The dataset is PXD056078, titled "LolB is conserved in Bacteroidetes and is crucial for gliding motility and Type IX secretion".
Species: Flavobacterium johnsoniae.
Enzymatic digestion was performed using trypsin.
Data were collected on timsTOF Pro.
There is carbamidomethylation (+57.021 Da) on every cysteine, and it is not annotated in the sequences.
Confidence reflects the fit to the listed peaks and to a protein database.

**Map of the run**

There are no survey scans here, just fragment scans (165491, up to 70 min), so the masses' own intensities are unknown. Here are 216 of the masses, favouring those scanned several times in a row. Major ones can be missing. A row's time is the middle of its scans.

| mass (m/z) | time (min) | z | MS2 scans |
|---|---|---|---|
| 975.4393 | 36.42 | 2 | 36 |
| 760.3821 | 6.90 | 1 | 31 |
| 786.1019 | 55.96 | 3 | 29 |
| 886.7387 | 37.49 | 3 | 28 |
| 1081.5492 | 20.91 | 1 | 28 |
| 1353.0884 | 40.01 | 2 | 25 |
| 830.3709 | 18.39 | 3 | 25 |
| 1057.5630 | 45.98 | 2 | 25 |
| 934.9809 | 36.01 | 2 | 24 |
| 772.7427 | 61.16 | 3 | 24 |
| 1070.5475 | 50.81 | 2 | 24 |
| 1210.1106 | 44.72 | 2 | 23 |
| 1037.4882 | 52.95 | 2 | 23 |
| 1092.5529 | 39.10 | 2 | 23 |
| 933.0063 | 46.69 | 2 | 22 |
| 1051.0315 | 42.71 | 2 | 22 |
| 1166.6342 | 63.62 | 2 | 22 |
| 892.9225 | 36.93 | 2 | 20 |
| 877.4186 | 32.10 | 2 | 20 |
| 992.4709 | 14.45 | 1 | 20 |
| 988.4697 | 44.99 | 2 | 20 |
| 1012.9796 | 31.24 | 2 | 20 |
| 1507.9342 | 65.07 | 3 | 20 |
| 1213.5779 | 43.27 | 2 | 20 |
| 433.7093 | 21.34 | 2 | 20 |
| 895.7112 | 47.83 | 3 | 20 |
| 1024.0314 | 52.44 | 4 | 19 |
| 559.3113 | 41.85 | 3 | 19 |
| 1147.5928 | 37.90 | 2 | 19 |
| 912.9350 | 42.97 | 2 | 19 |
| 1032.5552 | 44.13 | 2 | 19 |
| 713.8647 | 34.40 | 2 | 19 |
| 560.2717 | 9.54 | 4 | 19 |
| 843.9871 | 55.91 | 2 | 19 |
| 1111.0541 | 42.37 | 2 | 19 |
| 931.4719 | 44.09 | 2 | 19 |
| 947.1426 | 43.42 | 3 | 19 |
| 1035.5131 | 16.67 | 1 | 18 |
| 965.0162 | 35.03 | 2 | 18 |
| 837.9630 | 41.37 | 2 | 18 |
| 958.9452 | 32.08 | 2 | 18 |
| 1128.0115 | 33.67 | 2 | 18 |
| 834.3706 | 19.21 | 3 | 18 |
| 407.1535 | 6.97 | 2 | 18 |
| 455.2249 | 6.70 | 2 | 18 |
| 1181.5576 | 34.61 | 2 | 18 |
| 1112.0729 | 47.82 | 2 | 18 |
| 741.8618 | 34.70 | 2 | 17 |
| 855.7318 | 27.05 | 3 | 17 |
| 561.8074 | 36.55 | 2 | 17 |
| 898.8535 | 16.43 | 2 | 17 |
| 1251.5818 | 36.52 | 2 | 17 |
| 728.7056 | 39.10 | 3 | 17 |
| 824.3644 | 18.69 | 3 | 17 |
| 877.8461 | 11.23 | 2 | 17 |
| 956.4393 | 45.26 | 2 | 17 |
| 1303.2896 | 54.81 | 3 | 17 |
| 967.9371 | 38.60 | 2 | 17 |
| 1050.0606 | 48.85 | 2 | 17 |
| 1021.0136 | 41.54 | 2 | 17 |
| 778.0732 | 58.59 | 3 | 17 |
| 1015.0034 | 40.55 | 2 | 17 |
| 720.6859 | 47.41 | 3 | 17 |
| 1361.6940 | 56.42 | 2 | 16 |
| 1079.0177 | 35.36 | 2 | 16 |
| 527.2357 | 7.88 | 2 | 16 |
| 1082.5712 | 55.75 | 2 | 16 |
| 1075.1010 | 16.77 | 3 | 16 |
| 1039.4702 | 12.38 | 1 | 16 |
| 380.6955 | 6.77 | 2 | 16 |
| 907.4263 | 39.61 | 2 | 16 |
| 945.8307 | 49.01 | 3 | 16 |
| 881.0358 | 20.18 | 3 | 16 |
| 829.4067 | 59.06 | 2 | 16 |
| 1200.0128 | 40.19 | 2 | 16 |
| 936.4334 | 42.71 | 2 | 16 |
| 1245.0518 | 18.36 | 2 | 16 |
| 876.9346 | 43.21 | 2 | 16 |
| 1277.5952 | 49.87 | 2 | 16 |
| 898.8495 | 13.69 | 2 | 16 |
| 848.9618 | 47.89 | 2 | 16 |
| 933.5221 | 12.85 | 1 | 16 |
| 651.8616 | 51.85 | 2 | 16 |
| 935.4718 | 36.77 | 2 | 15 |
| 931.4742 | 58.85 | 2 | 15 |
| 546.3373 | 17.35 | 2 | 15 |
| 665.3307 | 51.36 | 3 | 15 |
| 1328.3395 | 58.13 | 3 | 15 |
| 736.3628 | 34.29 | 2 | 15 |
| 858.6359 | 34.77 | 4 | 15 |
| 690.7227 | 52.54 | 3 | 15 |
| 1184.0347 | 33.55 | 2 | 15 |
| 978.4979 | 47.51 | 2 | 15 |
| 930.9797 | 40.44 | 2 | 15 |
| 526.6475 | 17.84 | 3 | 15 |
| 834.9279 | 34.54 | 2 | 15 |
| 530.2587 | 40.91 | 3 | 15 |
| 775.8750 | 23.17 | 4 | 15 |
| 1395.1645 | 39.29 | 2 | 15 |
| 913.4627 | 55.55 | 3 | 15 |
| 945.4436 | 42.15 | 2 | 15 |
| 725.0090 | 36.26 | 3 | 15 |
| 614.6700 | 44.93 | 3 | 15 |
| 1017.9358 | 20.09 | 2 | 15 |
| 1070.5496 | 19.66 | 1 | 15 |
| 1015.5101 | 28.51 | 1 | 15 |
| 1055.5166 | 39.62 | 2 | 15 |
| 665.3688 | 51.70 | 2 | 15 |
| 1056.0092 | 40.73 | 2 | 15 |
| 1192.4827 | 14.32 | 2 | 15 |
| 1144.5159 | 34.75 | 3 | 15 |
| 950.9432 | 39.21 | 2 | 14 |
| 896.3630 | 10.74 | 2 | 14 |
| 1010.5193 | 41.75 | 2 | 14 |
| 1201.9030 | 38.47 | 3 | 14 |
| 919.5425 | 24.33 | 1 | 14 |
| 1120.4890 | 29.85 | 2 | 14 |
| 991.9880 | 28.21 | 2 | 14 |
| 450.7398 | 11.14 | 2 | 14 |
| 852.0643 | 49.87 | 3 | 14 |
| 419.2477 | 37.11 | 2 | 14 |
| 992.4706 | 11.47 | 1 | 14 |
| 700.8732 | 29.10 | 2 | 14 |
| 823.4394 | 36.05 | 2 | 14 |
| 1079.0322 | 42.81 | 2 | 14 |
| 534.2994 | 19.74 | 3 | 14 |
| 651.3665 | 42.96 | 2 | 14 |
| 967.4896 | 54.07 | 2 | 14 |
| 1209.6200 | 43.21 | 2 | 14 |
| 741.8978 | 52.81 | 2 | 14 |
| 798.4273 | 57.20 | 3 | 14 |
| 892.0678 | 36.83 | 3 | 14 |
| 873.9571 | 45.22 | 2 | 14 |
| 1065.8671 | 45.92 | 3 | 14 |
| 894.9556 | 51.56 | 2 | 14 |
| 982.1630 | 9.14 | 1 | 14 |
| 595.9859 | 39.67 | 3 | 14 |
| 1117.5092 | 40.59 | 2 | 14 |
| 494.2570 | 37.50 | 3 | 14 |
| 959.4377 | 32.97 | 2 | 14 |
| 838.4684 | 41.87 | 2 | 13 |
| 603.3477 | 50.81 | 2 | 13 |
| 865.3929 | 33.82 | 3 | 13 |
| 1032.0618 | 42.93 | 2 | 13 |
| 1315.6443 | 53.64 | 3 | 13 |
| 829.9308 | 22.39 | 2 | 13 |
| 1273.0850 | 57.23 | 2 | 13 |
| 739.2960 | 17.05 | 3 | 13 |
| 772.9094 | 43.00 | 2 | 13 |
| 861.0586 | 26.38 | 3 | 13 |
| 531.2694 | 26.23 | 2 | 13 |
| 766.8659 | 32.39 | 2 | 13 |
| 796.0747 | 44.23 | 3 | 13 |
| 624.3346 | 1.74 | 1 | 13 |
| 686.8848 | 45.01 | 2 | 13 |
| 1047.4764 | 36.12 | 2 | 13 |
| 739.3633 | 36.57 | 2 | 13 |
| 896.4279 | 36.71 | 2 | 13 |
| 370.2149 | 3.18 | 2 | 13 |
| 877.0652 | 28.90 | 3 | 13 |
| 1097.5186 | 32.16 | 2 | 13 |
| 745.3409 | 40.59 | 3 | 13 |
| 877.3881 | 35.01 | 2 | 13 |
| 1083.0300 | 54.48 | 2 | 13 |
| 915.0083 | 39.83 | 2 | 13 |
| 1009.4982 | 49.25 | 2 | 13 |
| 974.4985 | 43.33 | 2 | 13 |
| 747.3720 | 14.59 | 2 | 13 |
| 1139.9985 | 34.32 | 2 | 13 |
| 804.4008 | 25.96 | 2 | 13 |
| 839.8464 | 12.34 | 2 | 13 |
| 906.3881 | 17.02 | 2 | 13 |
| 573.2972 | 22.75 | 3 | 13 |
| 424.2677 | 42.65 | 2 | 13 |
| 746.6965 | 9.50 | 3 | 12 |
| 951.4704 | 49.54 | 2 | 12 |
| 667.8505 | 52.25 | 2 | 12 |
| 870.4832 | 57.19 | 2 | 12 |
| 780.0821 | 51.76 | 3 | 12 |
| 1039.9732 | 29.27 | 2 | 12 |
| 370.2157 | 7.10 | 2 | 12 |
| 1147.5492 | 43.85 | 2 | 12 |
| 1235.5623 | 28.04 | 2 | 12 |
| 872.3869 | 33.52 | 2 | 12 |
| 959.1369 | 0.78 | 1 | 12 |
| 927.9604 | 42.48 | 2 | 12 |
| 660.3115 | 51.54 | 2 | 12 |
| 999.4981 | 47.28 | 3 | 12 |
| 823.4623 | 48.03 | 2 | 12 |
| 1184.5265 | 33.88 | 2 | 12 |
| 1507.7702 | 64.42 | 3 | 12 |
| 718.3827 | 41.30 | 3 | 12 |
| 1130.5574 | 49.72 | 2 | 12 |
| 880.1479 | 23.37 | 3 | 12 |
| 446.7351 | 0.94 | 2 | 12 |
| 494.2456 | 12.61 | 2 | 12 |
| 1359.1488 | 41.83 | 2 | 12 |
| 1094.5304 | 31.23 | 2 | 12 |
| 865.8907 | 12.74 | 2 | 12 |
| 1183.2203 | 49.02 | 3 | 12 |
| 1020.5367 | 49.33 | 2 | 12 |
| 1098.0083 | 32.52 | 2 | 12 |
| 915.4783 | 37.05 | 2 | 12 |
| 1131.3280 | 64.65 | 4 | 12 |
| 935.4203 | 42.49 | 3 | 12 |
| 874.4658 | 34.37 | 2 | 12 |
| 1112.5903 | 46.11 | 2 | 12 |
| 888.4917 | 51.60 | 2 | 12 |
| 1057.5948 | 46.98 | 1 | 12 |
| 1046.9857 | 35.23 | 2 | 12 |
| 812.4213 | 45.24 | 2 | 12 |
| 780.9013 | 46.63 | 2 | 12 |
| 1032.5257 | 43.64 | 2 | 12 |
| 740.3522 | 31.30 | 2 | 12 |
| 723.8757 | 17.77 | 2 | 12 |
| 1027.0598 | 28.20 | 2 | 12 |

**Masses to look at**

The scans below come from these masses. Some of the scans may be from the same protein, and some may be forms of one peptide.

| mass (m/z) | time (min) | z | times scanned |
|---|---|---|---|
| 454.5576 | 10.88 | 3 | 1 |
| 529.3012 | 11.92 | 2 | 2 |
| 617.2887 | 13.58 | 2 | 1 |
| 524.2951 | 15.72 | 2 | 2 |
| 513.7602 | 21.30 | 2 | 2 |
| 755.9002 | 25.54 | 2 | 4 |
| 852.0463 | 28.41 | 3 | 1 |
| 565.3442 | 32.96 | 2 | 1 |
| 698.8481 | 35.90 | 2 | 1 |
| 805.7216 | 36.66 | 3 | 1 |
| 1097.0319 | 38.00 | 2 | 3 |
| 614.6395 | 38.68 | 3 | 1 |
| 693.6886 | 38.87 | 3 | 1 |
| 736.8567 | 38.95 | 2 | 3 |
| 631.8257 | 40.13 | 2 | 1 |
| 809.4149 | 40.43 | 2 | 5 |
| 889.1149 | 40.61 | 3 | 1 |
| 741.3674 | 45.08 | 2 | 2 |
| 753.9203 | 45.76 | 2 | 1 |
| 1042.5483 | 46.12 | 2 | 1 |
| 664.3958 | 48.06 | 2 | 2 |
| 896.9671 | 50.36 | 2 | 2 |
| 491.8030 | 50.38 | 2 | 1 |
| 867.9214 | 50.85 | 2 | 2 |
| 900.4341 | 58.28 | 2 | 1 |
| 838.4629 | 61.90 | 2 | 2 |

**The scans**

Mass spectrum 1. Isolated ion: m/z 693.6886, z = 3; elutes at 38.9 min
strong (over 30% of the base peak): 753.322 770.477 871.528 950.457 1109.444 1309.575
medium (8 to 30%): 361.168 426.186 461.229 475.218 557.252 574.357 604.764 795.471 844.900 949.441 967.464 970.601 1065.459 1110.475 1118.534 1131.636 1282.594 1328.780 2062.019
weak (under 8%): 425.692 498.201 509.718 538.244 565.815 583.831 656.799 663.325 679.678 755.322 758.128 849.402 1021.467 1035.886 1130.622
Interpretation: MIHGPGCPVCVTPVSLINK (prob. 90%)
Source protein: Hydrogenase expression/formation protein HypD (Fjoh_3912, A5FCZ4)
Annotated peaks: b8++ = 425.692, b9++ = 475.218, y10++ = 565.815, y5+ = 574.357, b11++ = 604.764, b7+ = 753.322, y7+ = 770.477, y8+ = 871.528, b9+ = 949.441, y9+ = 970.601, y10+ = 1130.622, b12+ = 1309.575

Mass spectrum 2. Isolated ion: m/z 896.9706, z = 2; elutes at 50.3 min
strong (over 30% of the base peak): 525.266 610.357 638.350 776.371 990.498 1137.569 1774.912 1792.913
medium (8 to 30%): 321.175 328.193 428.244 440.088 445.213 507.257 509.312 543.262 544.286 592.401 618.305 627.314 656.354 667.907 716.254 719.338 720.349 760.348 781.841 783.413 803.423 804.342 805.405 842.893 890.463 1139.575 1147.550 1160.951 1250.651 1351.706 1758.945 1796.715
Interpretation: EVVNTIFTIGTQEWR (prob. 99%)
Source protein: Hydrogenase expression/formation protein HypD (Fjoh_3912, A5FCZ4)
Annotated peaks: b3+ = 328.193, b5-H2O+ = 525.266, y4+ = 618.305, b6-H2O+ = 638.350, b6+ = 656.354, y5+ = 719.338, y6+ = 776.371, b7+ = 803.423, y8+ = 990.498, y9+ = 1137.569, y10+ = 1250.651, y11+ = 1351.706, precursor+ = 1792.913

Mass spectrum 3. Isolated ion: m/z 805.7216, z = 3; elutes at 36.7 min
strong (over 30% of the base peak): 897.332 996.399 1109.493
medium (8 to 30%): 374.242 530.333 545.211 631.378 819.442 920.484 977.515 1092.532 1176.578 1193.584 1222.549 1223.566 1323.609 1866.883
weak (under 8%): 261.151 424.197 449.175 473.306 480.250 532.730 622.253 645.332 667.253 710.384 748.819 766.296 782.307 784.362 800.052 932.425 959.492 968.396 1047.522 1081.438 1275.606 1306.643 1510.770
Interpretation: HTNANEDDVLITDGTGMTGVINK (prob. 99%)
Source protein: Aminotransferase, class V (Fjoh_2795, A5FG50)
Annotated peaks: y2+ = 261.151, y3+ = 374.242, b4+ = 424.197, b8++ = 449.175, y4+ = 473.306, y10-H2O++ = 480.250, y5+ = 530.333, y6+ = 631.378, y13-NH3++ = 645.332, y14++ = 710.384, b7+ = 782.307, precursor-NH3+++ = 800.052, y8+ = 819.442, b8+ = 897.332, y9+ = 920.484, y10-H2O+ = 959.492, y10+ = 977.515, b9+ = 996.399, y11+ = 1092.532, b10+ = 1109.493, y12-NH3+ = 1176.578, y12+ = 1193.584, b11+ = 1222.549, y13+ = 1306.643, b12+ = 1323.609

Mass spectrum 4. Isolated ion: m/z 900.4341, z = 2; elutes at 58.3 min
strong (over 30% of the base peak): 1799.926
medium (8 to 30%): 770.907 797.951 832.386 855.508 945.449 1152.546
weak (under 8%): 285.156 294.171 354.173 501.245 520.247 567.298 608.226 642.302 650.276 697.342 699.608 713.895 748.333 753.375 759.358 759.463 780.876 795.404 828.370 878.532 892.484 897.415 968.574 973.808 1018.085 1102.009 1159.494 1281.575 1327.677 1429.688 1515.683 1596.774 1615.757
Interpretation: NAVSFEDELVESWFK (prob. 90%)
Source protein: Aminotransferase, class V (Fjoh_2795, A5FG50)
Annotated peaks: b3+ = 285.156, b4-H2O+ = 354.173, b5-H2O+ = 501.245, y4+ = 567.298, y6+ = 795.404, y9+ = 1152.546, y10+ = 1281.575, y12+ = 1515.683, y13-H2O+ = 1596.774

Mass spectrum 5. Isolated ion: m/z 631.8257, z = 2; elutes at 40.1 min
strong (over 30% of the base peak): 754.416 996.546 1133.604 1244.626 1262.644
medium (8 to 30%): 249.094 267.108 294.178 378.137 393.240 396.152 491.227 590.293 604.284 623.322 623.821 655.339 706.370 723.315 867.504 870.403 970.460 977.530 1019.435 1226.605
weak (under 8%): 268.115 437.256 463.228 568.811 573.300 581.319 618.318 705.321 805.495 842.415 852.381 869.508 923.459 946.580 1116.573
Interpretation: EHEIVDFVFK (prob. 99%)
Source protein: Aminotransferase, class V (Fjoh_2795, A5FG50)
Annotated peaks: b2-H2O+ = 249.094, b2+ = 267.108, y2+ = 294.178, b3-H2O+ = 378.137, b3+ = 396.152, b4-H2O+ = 491.227, b5-H2O+ = 590.293, precursor-NH3++ = 623.322, y5+ = 655.339, b6-H2O+ = 705.321, y6+ = 754.416, b7-H2O+ = 852.381, y7+ = 867.504, b7+ = 870.403, y8+ = 996.546, y9-NH3+ = 1116.573, y9+ = 1133.604, precursor+ = 1262.644

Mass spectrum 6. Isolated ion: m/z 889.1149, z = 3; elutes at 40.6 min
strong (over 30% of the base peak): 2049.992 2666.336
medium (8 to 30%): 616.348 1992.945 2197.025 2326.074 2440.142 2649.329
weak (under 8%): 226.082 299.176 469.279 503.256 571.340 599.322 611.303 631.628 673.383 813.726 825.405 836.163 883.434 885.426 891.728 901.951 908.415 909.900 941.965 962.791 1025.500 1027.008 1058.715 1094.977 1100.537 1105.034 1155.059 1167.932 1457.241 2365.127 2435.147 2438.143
Interpretation: LLNQFGPFVANTHTETTVSGTAMTK (prob. 60%); something else (prob. 40%)
Source protein: Aminotransferase, class V (Fjoh_2795, A5FG50), if the peptide is right
Annotated peaks: b4+ = 469.279, b5-NH3+ = 599.322, b5+ = 616.348, y23+++ = 813.726, y16++ = 825.405, precursor-NH3+++ = 883.434, y20++ = 1025.500, y19+ = 1992.945, y20+ = 2049.992, y21+ = 2197.025

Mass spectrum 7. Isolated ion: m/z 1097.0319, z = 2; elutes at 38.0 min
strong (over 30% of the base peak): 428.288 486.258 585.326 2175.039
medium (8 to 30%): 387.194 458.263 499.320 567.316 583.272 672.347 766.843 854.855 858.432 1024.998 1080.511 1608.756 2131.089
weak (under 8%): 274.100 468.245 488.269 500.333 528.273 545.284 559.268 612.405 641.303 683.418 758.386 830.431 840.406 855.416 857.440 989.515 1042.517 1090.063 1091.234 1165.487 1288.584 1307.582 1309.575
Interpretation: no confident match

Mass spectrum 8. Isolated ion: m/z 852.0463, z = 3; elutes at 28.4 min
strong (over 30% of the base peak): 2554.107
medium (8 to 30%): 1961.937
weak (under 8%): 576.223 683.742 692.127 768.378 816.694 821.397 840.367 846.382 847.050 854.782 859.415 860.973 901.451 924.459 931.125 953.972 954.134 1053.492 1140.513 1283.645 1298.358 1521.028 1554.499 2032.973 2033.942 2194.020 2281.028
Interpretation: GGCSCAGTYGHYLLHVDQETSNK (prob. 60%); something else (prob. 40%)
Source protein: Aminotransferase, class V (Fjoh_2795, A5FG50), if the peptide is right
Annotated peaks: precursor-NH3+++ = 846.382, y20++ = 1140.513, y11+ = 1283.645, y17+ = 1961.937, y18+ = 2032.973, precursor+ = 2554.107

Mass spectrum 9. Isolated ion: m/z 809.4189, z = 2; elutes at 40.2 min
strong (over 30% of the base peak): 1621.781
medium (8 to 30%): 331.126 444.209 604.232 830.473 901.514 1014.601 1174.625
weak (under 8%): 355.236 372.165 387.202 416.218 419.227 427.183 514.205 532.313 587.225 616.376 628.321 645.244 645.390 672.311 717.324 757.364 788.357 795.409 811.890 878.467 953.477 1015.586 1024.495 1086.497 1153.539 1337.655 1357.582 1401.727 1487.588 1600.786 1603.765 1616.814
Interpretation: TDNLCIAGQILTGNK (prob. 99%)
Source protein: Hydrogenase expression/formation protein HypD (Fjoh_3912, A5FCZ4)
Annotated peaks: b3+ = 331.126, int. QIL = 355.236, y4+ = 419.227, b4-NH3+ = 427.183, b4+ = 444.209, y5+ = 532.313, b5+ = 604.232, y6+ = 645.390, b6+ = 717.324, b7+ = 788.357, y8+ = 830.473, y9+ = 901.514, y10+ = 1014.601, y11+ = 1174.625, y13+ = 1401.727

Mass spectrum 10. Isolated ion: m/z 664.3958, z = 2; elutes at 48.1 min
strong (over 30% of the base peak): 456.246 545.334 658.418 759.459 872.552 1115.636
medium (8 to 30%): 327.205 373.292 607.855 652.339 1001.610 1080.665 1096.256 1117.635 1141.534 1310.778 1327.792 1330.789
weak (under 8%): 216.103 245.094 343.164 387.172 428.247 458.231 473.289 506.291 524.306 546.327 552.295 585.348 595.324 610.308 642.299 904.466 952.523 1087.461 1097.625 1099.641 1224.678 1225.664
Interpretation: LVNEITIGDLIK (prob. 99%)
Source protein: Aminotransferase, class V (Fjoh_2795, A5FG50)
Annotated peaks: b3+ = 327.205, int. VNE = 343.164, b4+ = 456.246, int. NEIT = 458.231, y5+ = 545.334, y11++ = 607.855, y6+ = 658.418, y7+ = 759.459, y8+ = 872.552, y10-H2O+ = 1097.625, y10+ = 1115.636, precursor+ = 1327.792

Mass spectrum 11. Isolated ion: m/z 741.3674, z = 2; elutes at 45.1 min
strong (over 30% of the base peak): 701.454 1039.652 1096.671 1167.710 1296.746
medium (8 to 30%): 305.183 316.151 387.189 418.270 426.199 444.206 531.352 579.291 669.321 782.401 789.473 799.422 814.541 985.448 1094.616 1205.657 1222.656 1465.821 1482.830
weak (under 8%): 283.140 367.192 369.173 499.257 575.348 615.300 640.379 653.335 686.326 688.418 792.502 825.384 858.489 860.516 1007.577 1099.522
Interpretation: QGVVLCSFGDMIR (prob. 60%); something else (prob. 40%)
Source protein: Hydrogenase expression/formation protein HypD (Fjoh_3912, A5FCZ4), if the peptide is right
Annotated peaks: b4-NH3+ = 367.192, y7+ = 825.384

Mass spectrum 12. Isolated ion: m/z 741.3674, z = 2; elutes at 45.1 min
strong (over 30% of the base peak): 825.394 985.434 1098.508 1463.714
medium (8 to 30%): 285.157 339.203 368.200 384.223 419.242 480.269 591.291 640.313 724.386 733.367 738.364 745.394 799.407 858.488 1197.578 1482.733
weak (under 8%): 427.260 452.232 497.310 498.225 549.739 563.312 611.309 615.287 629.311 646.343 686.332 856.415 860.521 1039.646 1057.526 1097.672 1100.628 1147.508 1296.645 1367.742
Interpretation: QGVVLCSFGDMIR (prob. 99%)
Source protein: Hydrogenase expression/formation protein HypD (Fjoh_3912, A5FCZ4)
Annotated peaks: b3+ = 285.157, b4+ = 384.223, y3+ = 419.242, b5+ = 497.310, y5+ = 591.291, b6-NH3+ = 640.313, y6+ = 738.364, y7+ = 825.394, y8+ = 985.434, y9+ = 1098.508, y10+ = 1197.578, y11+ = 1296.645

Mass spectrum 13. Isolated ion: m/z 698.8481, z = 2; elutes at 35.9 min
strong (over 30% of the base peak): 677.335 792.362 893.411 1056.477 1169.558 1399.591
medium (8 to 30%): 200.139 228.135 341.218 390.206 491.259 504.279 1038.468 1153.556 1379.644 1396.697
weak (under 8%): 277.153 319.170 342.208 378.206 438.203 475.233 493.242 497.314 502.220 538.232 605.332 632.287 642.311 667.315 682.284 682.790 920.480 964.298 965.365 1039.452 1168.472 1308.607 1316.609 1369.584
Interpretation: NIIYTDWTASGR (prob. 99%)
Source protein: Aminotransferase, class V (Fjoh_2795, A5FG50)
Annotated peaks: a2+ = 200.139, b2+ = 228.135, int. IY = 277.153, y3+ = 319.170, b3+ = 341.218, y4+ = 390.206, y8-H2O++ = 438.203, y5+ = 491.259, b4+ = 504.279, b5+ = 605.332, y6+ = 677.335, y7+ = 792.362, y8+ = 893.411, y9-H2O+ = 1038.468, y9-NH3+ = 1039.452, y9+ = 1056.477, y10+ = 1169.558

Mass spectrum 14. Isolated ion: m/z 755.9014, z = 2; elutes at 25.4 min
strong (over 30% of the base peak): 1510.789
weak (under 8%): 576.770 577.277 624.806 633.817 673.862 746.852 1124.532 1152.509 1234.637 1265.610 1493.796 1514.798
Interpretation: YLSEYRNPELVK (prob. 90%)
Source protein: Hydrogenase expression/formation protein HypD (Fjoh_3912, A5FCZ4)
Annotated peaks: b9++ = 576.770, b10-NH3++ = 624.806, a9+ = 1124.532, b9+ = 1152.509, y10+ = 1234.637, b10+ = 1265.610, precursor+ = 1510.789

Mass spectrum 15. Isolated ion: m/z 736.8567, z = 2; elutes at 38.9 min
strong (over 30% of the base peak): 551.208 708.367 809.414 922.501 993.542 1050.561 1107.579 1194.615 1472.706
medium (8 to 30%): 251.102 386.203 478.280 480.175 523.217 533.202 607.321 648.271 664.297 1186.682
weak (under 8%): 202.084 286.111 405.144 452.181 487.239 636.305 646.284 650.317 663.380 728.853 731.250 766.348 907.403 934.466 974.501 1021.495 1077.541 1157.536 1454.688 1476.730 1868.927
Interpretation: unassigned

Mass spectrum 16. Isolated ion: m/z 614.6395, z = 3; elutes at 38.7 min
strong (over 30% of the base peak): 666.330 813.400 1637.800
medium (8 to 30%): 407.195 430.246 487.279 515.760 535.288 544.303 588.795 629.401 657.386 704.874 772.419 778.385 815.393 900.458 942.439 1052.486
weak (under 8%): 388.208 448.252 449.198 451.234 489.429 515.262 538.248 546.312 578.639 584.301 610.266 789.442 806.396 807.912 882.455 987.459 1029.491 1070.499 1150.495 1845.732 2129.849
Interpretation: HHIVGIDQEFMSPFGK (prob. 99%)
Source protein: Aminotransferase, class V (Fjoh_2795, A5FG50)
Annotated peaks: b3+ = 388.208, y7++ = 407.195, y4-H2O+ = 430.246, y4+ = 448.252, b4+ = 487.279, b9++ = 515.262, y5+ = 535.288, b5+ = 544.303, b10++ = 588.795, b6+ = 657.386, y6+ = 666.330, b7+ = 772.419, y7+ = 813.400, b8-H2O+ = 882.455, b8+ = 900.458, y8+ = 942.439, y9-H2O+ = 1052.486, y9+ = 1070.499

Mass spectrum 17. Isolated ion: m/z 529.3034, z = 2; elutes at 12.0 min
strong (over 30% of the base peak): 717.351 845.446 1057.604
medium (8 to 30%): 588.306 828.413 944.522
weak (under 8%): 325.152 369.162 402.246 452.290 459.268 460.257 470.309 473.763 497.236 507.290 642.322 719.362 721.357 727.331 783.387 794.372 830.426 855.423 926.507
Interpretation: LVKEEGNLR (prob. 99%)
Source protein: Hydrogenase expression/formation protein HypD (Fjoh_3912, A5FCZ4)
Annotated peaks: y3+ = 402.246, b4-H2O+ = 452.290, y4+ = 459.268, y5+ = 588.306, y6+ = 717.351, y7-NH3+ = 828.413, y7+ = 845.446, y8-H2O+ = 926.507, y8+ = 944.522, precursor+ = 1057.604

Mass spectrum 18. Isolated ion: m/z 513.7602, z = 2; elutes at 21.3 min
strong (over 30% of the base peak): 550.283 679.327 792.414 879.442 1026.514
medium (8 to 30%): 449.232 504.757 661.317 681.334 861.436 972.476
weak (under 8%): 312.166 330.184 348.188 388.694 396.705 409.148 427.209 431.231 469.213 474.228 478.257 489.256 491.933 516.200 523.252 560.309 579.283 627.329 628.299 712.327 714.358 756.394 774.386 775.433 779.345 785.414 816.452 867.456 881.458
Interpretation: FSIETTNSK (prob. 99%)
Source protein: Hydrogenase expression/formation protein HypD (Fjoh_3912, A5FCZ4)
Annotated peaks: b3-H2O+ = 330.184, b3+ = 348.188, y7++ = 396.705, y4-H2O+ = 431.231, y4+ = 449.232, precursor-H2O++ = 504.757, y5+ = 550.283, b6-H2O+ = 661.317, b6+ = 679.327, y7-H2O+ = 774.386, y7+ = 792.414, y8-H2O+ = 861.436, y8+ = 879.442

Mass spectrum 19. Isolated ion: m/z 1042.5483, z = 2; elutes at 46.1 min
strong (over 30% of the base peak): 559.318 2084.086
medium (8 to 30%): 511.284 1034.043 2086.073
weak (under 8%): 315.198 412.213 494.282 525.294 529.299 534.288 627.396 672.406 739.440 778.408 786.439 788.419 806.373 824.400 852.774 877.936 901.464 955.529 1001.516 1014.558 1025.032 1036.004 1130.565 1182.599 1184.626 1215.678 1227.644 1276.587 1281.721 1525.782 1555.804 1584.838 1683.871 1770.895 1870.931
Interpretation: TIVSQPLSEDLDNIPSLSR (prob. 99%)
Source protein: Two component transcriptional regulator, LuxR family (SAMN05444388_11181, A0A1M5TDD2)
Annotated peaks: b5-H2O+ = 511.284, b5+ = 529.299, y5+ = 559.318, y6+ = 672.406, b7+ = 739.440, y14++ = 778.408, y7+ = 786.439, y8+ = 901.464, y9+ = 1014.558, precursor-NH3++ = 1034.043, b14+ = 1525.782, y14+ = 1555.804, y15+ = 1683.871, y16+ = 1770.895, precursor+ = 2084.086

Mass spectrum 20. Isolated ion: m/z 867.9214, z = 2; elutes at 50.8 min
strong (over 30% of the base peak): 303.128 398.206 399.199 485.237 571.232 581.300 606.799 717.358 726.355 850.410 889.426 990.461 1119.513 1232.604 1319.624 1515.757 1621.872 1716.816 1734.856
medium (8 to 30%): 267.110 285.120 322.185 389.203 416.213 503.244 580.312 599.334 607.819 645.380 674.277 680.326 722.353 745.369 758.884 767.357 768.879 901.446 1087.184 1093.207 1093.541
Interpretation: NSTISLETYFQEFR (prob. 99%)
Source protein: Aminotransferase, class V (Fjoh_2795, A5FG50)
Annotated peaks: b3-H2O+ = 285.120, b3+ = 303.128, y2+ = 322.185, int. STIS = 389.203, b4-H2O+ = 398.206, b4+ = 416.213, b5-H2O+ = 485.237, b5+ = 503.244, y5+ = 726.355, b7+ = 745.369, y12-NH3++ = 758.884, y6+ = 889.426, y7+ = 990.461, y8+ = 1119.513, y9+ = 1232.604, y10+ = 1319.624, y12-H2O+ = 1515.757

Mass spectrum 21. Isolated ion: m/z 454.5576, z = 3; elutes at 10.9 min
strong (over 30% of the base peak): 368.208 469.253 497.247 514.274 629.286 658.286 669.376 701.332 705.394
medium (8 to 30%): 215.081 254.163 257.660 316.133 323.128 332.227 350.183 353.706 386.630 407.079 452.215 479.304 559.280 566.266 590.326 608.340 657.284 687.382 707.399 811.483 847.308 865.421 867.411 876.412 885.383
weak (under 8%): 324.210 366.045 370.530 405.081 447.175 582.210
Interpretation: RPNECPEFGKK (prob. 99%)
Source protein: Hydrogenase expression/formation protein HypD (Fjoh_3912, A5FCZ4)
Annotated peaks: b2+ = 254.163, y3+ = 332.227, b3+ = 368.208, a4+ = 469.253, y4+ = 479.304, b4+ = 497.247, y5-H2O+ = 590.326, y5+ = 608.340, a5+ = 629.286, b5+ = 657.284, y6-H2O+ = 687.382, y6+ = 705.394, y7+ = 865.421

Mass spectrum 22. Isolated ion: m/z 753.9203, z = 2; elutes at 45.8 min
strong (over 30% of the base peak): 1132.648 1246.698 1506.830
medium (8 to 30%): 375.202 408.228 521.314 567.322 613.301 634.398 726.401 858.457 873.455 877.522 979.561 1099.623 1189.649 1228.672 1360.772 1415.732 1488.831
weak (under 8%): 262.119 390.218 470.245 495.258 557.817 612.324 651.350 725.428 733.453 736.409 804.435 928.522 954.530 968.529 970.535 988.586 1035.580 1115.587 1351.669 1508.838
Interpretation: FLGGPGTSGVLIFNK (prob. 99%)
Source protein: Aminotransferase, class V (Fjoh_2795, A5FG50)
Annotated peaks: int. FN = 262.119, b4+ = 375.202, y3-H2O+ = 390.218, y3+ = 408.228, y4+ = 521.314, y11-H2O++ = 557.817, b7-H2O+ = 612.324, y5+ = 634.398, b10+ = 873.455, y8+ = 877.522, b11-H2O+ = 968.529, y10+ = 1035.580, b12+ = 1099.623, y11+ = 1132.648, b13-H2O+ = 1228.672, b13+ = 1246.698

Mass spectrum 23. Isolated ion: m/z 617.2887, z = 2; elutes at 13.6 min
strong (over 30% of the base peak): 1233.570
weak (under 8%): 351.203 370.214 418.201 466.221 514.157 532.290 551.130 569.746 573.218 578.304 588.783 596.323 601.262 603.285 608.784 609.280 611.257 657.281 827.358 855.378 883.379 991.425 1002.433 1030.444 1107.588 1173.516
Interpretation: RPNECPEFGK (prob. 90%)
Source protein: Hydrogenase expression/formation protein HypD (Fjoh_3912, A5FCZ4)
Annotated peaks: y3+ = 351.203, precursor-NH3++ = 608.784, b5+ = 657.281, a7+ = 855.378, b7+ = 883.379, b8+ = 1030.444, precursor+ = 1233.570

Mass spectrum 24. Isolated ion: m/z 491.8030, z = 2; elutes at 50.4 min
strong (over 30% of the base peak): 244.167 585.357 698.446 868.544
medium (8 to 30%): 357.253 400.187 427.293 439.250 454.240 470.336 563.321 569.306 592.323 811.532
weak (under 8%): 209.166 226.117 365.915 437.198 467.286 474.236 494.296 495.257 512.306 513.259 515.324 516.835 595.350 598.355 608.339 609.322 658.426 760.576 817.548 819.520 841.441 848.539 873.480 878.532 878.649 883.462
Interpretation: NGLLDLLPK (prob. 99%)
Source protein: Hydrogenase expression/formation protein HypD (Fjoh_3912, A5FCZ4)
Annotated peaks: y2+ = 244.167, y3+ = 357.253, y4+ = 470.336, b5-H2O+ = 495.257, b5+ = 513.259, y5+ = 585.357, b6-H2O+ = 608.339, b6-NH3+ = 609.322, y6+ = 698.446, y7+ = 811.532, y8+ = 868.544

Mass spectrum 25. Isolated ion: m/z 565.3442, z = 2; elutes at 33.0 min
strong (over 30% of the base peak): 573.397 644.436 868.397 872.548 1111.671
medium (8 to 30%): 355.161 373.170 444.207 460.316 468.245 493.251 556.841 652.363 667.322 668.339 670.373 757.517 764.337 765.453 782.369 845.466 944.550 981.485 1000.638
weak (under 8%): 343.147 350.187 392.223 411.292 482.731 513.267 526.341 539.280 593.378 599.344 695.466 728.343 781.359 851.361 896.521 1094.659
Interpretation: EKDIALLLSK (prob. 99%)
Source protein: Two component transcriptional regulator, LuxR family (SAMN05444388_11181, A0A1M5TDD2)
Annotated peaks: b3-H2O+ = 355.161, b3+ = 373.170, y4+ = 460.316, b4-H2O+ = 468.245, b5-H2O+ = 539.280, precursor-NH3++ = 556.841, y5+ = 573.397, y6+ = 644.436, b6-H2O+ = 652.363, b6+ = 670.373, y7+ = 757.517, b7-H2O+ = 765.453, y8+ = 872.548, y9+ = 1000.638

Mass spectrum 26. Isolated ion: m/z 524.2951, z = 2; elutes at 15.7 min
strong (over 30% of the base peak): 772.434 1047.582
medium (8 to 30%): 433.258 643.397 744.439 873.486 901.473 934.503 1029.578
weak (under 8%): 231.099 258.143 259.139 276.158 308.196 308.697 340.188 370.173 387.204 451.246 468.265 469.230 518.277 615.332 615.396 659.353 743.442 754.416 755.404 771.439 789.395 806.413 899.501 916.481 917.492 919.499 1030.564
Interpretation: LYRPIEEK (prob. 99%)
Source protein: Aminotransferase, class V (Fjoh_2795, A5FG50)
Annotated peaks: y2-H2O+ = 258.143, b2-H2O+ = 259.139, y2+ = 276.158, int. PIE = 340.188, b3+ = 433.258, b7++ = 451.246, int. PIEE = 469.230, y4+ = 518.277, y5+ = 615.332, a5+ = 615.396, b5+ = 643.397, a6+ = 744.439, b6-H2O+ = 754.416, b6-NH3+ = 755.404, y6+ = 771.439, b6+ = 772.434, a7+ = 873.486, b7+ = 901.473, y7-H2O+ = 916.481, y7+ = 934.503, precursor+ = 1047.582

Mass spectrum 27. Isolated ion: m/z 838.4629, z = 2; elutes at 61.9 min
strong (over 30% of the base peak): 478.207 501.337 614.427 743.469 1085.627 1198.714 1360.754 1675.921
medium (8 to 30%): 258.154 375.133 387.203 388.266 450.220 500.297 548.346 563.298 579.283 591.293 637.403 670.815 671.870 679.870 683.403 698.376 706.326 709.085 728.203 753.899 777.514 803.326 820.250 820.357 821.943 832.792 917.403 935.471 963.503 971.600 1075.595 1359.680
Interpretation: GLFCLDNLELLLQK (prob. 99%)
Source protein: Aminotransferase, class V (Fjoh_2795, A5FG50)
Annotated peaks: a4+ = 450.220, b4+ = 478.207, y4+ = 501.337, a5+ = 563.298, b5+ = 591.293, y5+ = 614.427, y11++ = 679.870, b6+ = 706.326, y6+ = 743.469, b7-NH3+ = 803.326, b7+ = 820.357, y9+ = 1085.627, y10+ = 1198.714, precursor+ = 1675.921

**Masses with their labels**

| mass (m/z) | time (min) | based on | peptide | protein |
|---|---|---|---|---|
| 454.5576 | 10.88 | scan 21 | RPNECPEFGKK | Hydrogenase expression/formation protein HypD (A5FCZ4) |
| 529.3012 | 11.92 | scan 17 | LVKEEGNLR | Hydrogenase expression/formation protein HypD (A5FCZ4) |
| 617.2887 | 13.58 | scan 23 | RPNECPEFGK | Hydrogenase expression/formation protein HypD (A5FCZ4) |
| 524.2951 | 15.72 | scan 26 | LYRPIEEK | Aminotransferase, class V (A5FG50) |
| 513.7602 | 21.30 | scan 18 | FSIETTNSK | Hydrogenase expression/formation protein HypD (A5FCZ4) |
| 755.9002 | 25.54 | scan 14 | YLSEYRNPELVK | Hydrogenase expression/formation protein HypD (A5FCZ4) |
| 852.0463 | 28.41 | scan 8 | GGCSCAGTYGHYLLHVDQETSNK (uncertain) | Aminotransferase, class V (A5FG50), if the peptide is right |
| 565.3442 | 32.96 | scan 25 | EKDIALLLSK | Two component transcriptional regulator, LuxR family (A0A1M5TDD2) |
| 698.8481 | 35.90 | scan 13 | NIIYTDWTASGR | Aminotransferase, class V (A5FG50) |
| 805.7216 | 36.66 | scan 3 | HTNANEDDVLITDGTGMTGVINK | Aminotransferase, class V (A5FG50) |
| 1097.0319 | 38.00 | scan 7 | unknown | - |
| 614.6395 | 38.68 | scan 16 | HHIVGIDQEFMSPFGK | Aminotransferase, class V (A5FG50) |
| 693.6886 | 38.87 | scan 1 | MIHGPGCPVCVTPVSLINK | Hydrogenase expression/formation protein HypD (A5FCZ4) |
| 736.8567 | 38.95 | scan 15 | unknown | - |
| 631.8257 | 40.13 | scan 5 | EHEIVDFVFK | Aminotransferase, class V (A5FG50) |
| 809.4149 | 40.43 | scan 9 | TDNLCIAGQILTGNK | Hydrogenase expression/formation protein HypD (A5FCZ4) |
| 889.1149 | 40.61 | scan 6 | LLNQFGPFVANTHTETTVSGTAMTK (uncertain) | Aminotransferase, class V (A5FG50), if the peptide is right |
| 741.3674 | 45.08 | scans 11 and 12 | QGVVLCSFGDMIR | Hydrogenase expression/formation protein HypD (A5FCZ4) |
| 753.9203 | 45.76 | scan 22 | FLGGPGTSGVLIFNK | Aminotransferase, class V (A5FG50) |
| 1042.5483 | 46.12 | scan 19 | TIVSQPLSEDLDNIPSLSR | Two component transcriptional regulator, LuxR family (A0A1M5TDD2) |
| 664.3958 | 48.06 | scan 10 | LVNEITIGDLIK | Aminotransferase, class V (A5FG50) |
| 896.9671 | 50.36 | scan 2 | EVVNTIFTIGTQEWR | Hydrogenase expression/formation protein HypD (A5FCZ4) |
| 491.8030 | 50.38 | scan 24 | NGLLDLLPK | Hydrogenase expression/formation protein HypD (A5FCZ4) |
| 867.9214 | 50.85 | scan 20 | NSTISLETYFQEFR | Aminotransferase, class V (A5FG50) |
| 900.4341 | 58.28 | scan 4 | NAVSFEDELVESWFK | Aminotransferase, class V (A5FG50) |
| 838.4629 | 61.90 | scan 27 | GLFCLDNLELLLQK | Aminotransferase, class V (A5FG50) |

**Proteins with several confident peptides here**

- Scans 1, 2, 9, 12, 14, 17, 18, 21, 23 and 24: 10 peptides of Hydrogenase expression/formation protein HypD (Fjoh_3912, A5FCZ4). These scans cover residues 3-14, 44-52, 56-74, 81-93, 249-257, 260-274 and 299-333 of its 358 residues. Scan 11 may belong here too.
- Scans 3, 4, 5, 10, 13, 16, 20, 22, 26 and 27: 10 peptides of Aminotransferase, class V (Fjoh_2795, A5FG50). These scans cover residues 5-34, 36-55, 92-114, 171-184, 256-270, 337-346, 417-428 and 480-494 of its 495 residues. Scans 6 and 8 may belong here too.
- Scans 19 and 25: 2 peptides of Two component transcriptional regulator, LuxR family (SAMN05444388_11181, A0A1M5TDD2). These scans cover residues 128-146 and 148-157 of its 205 residues.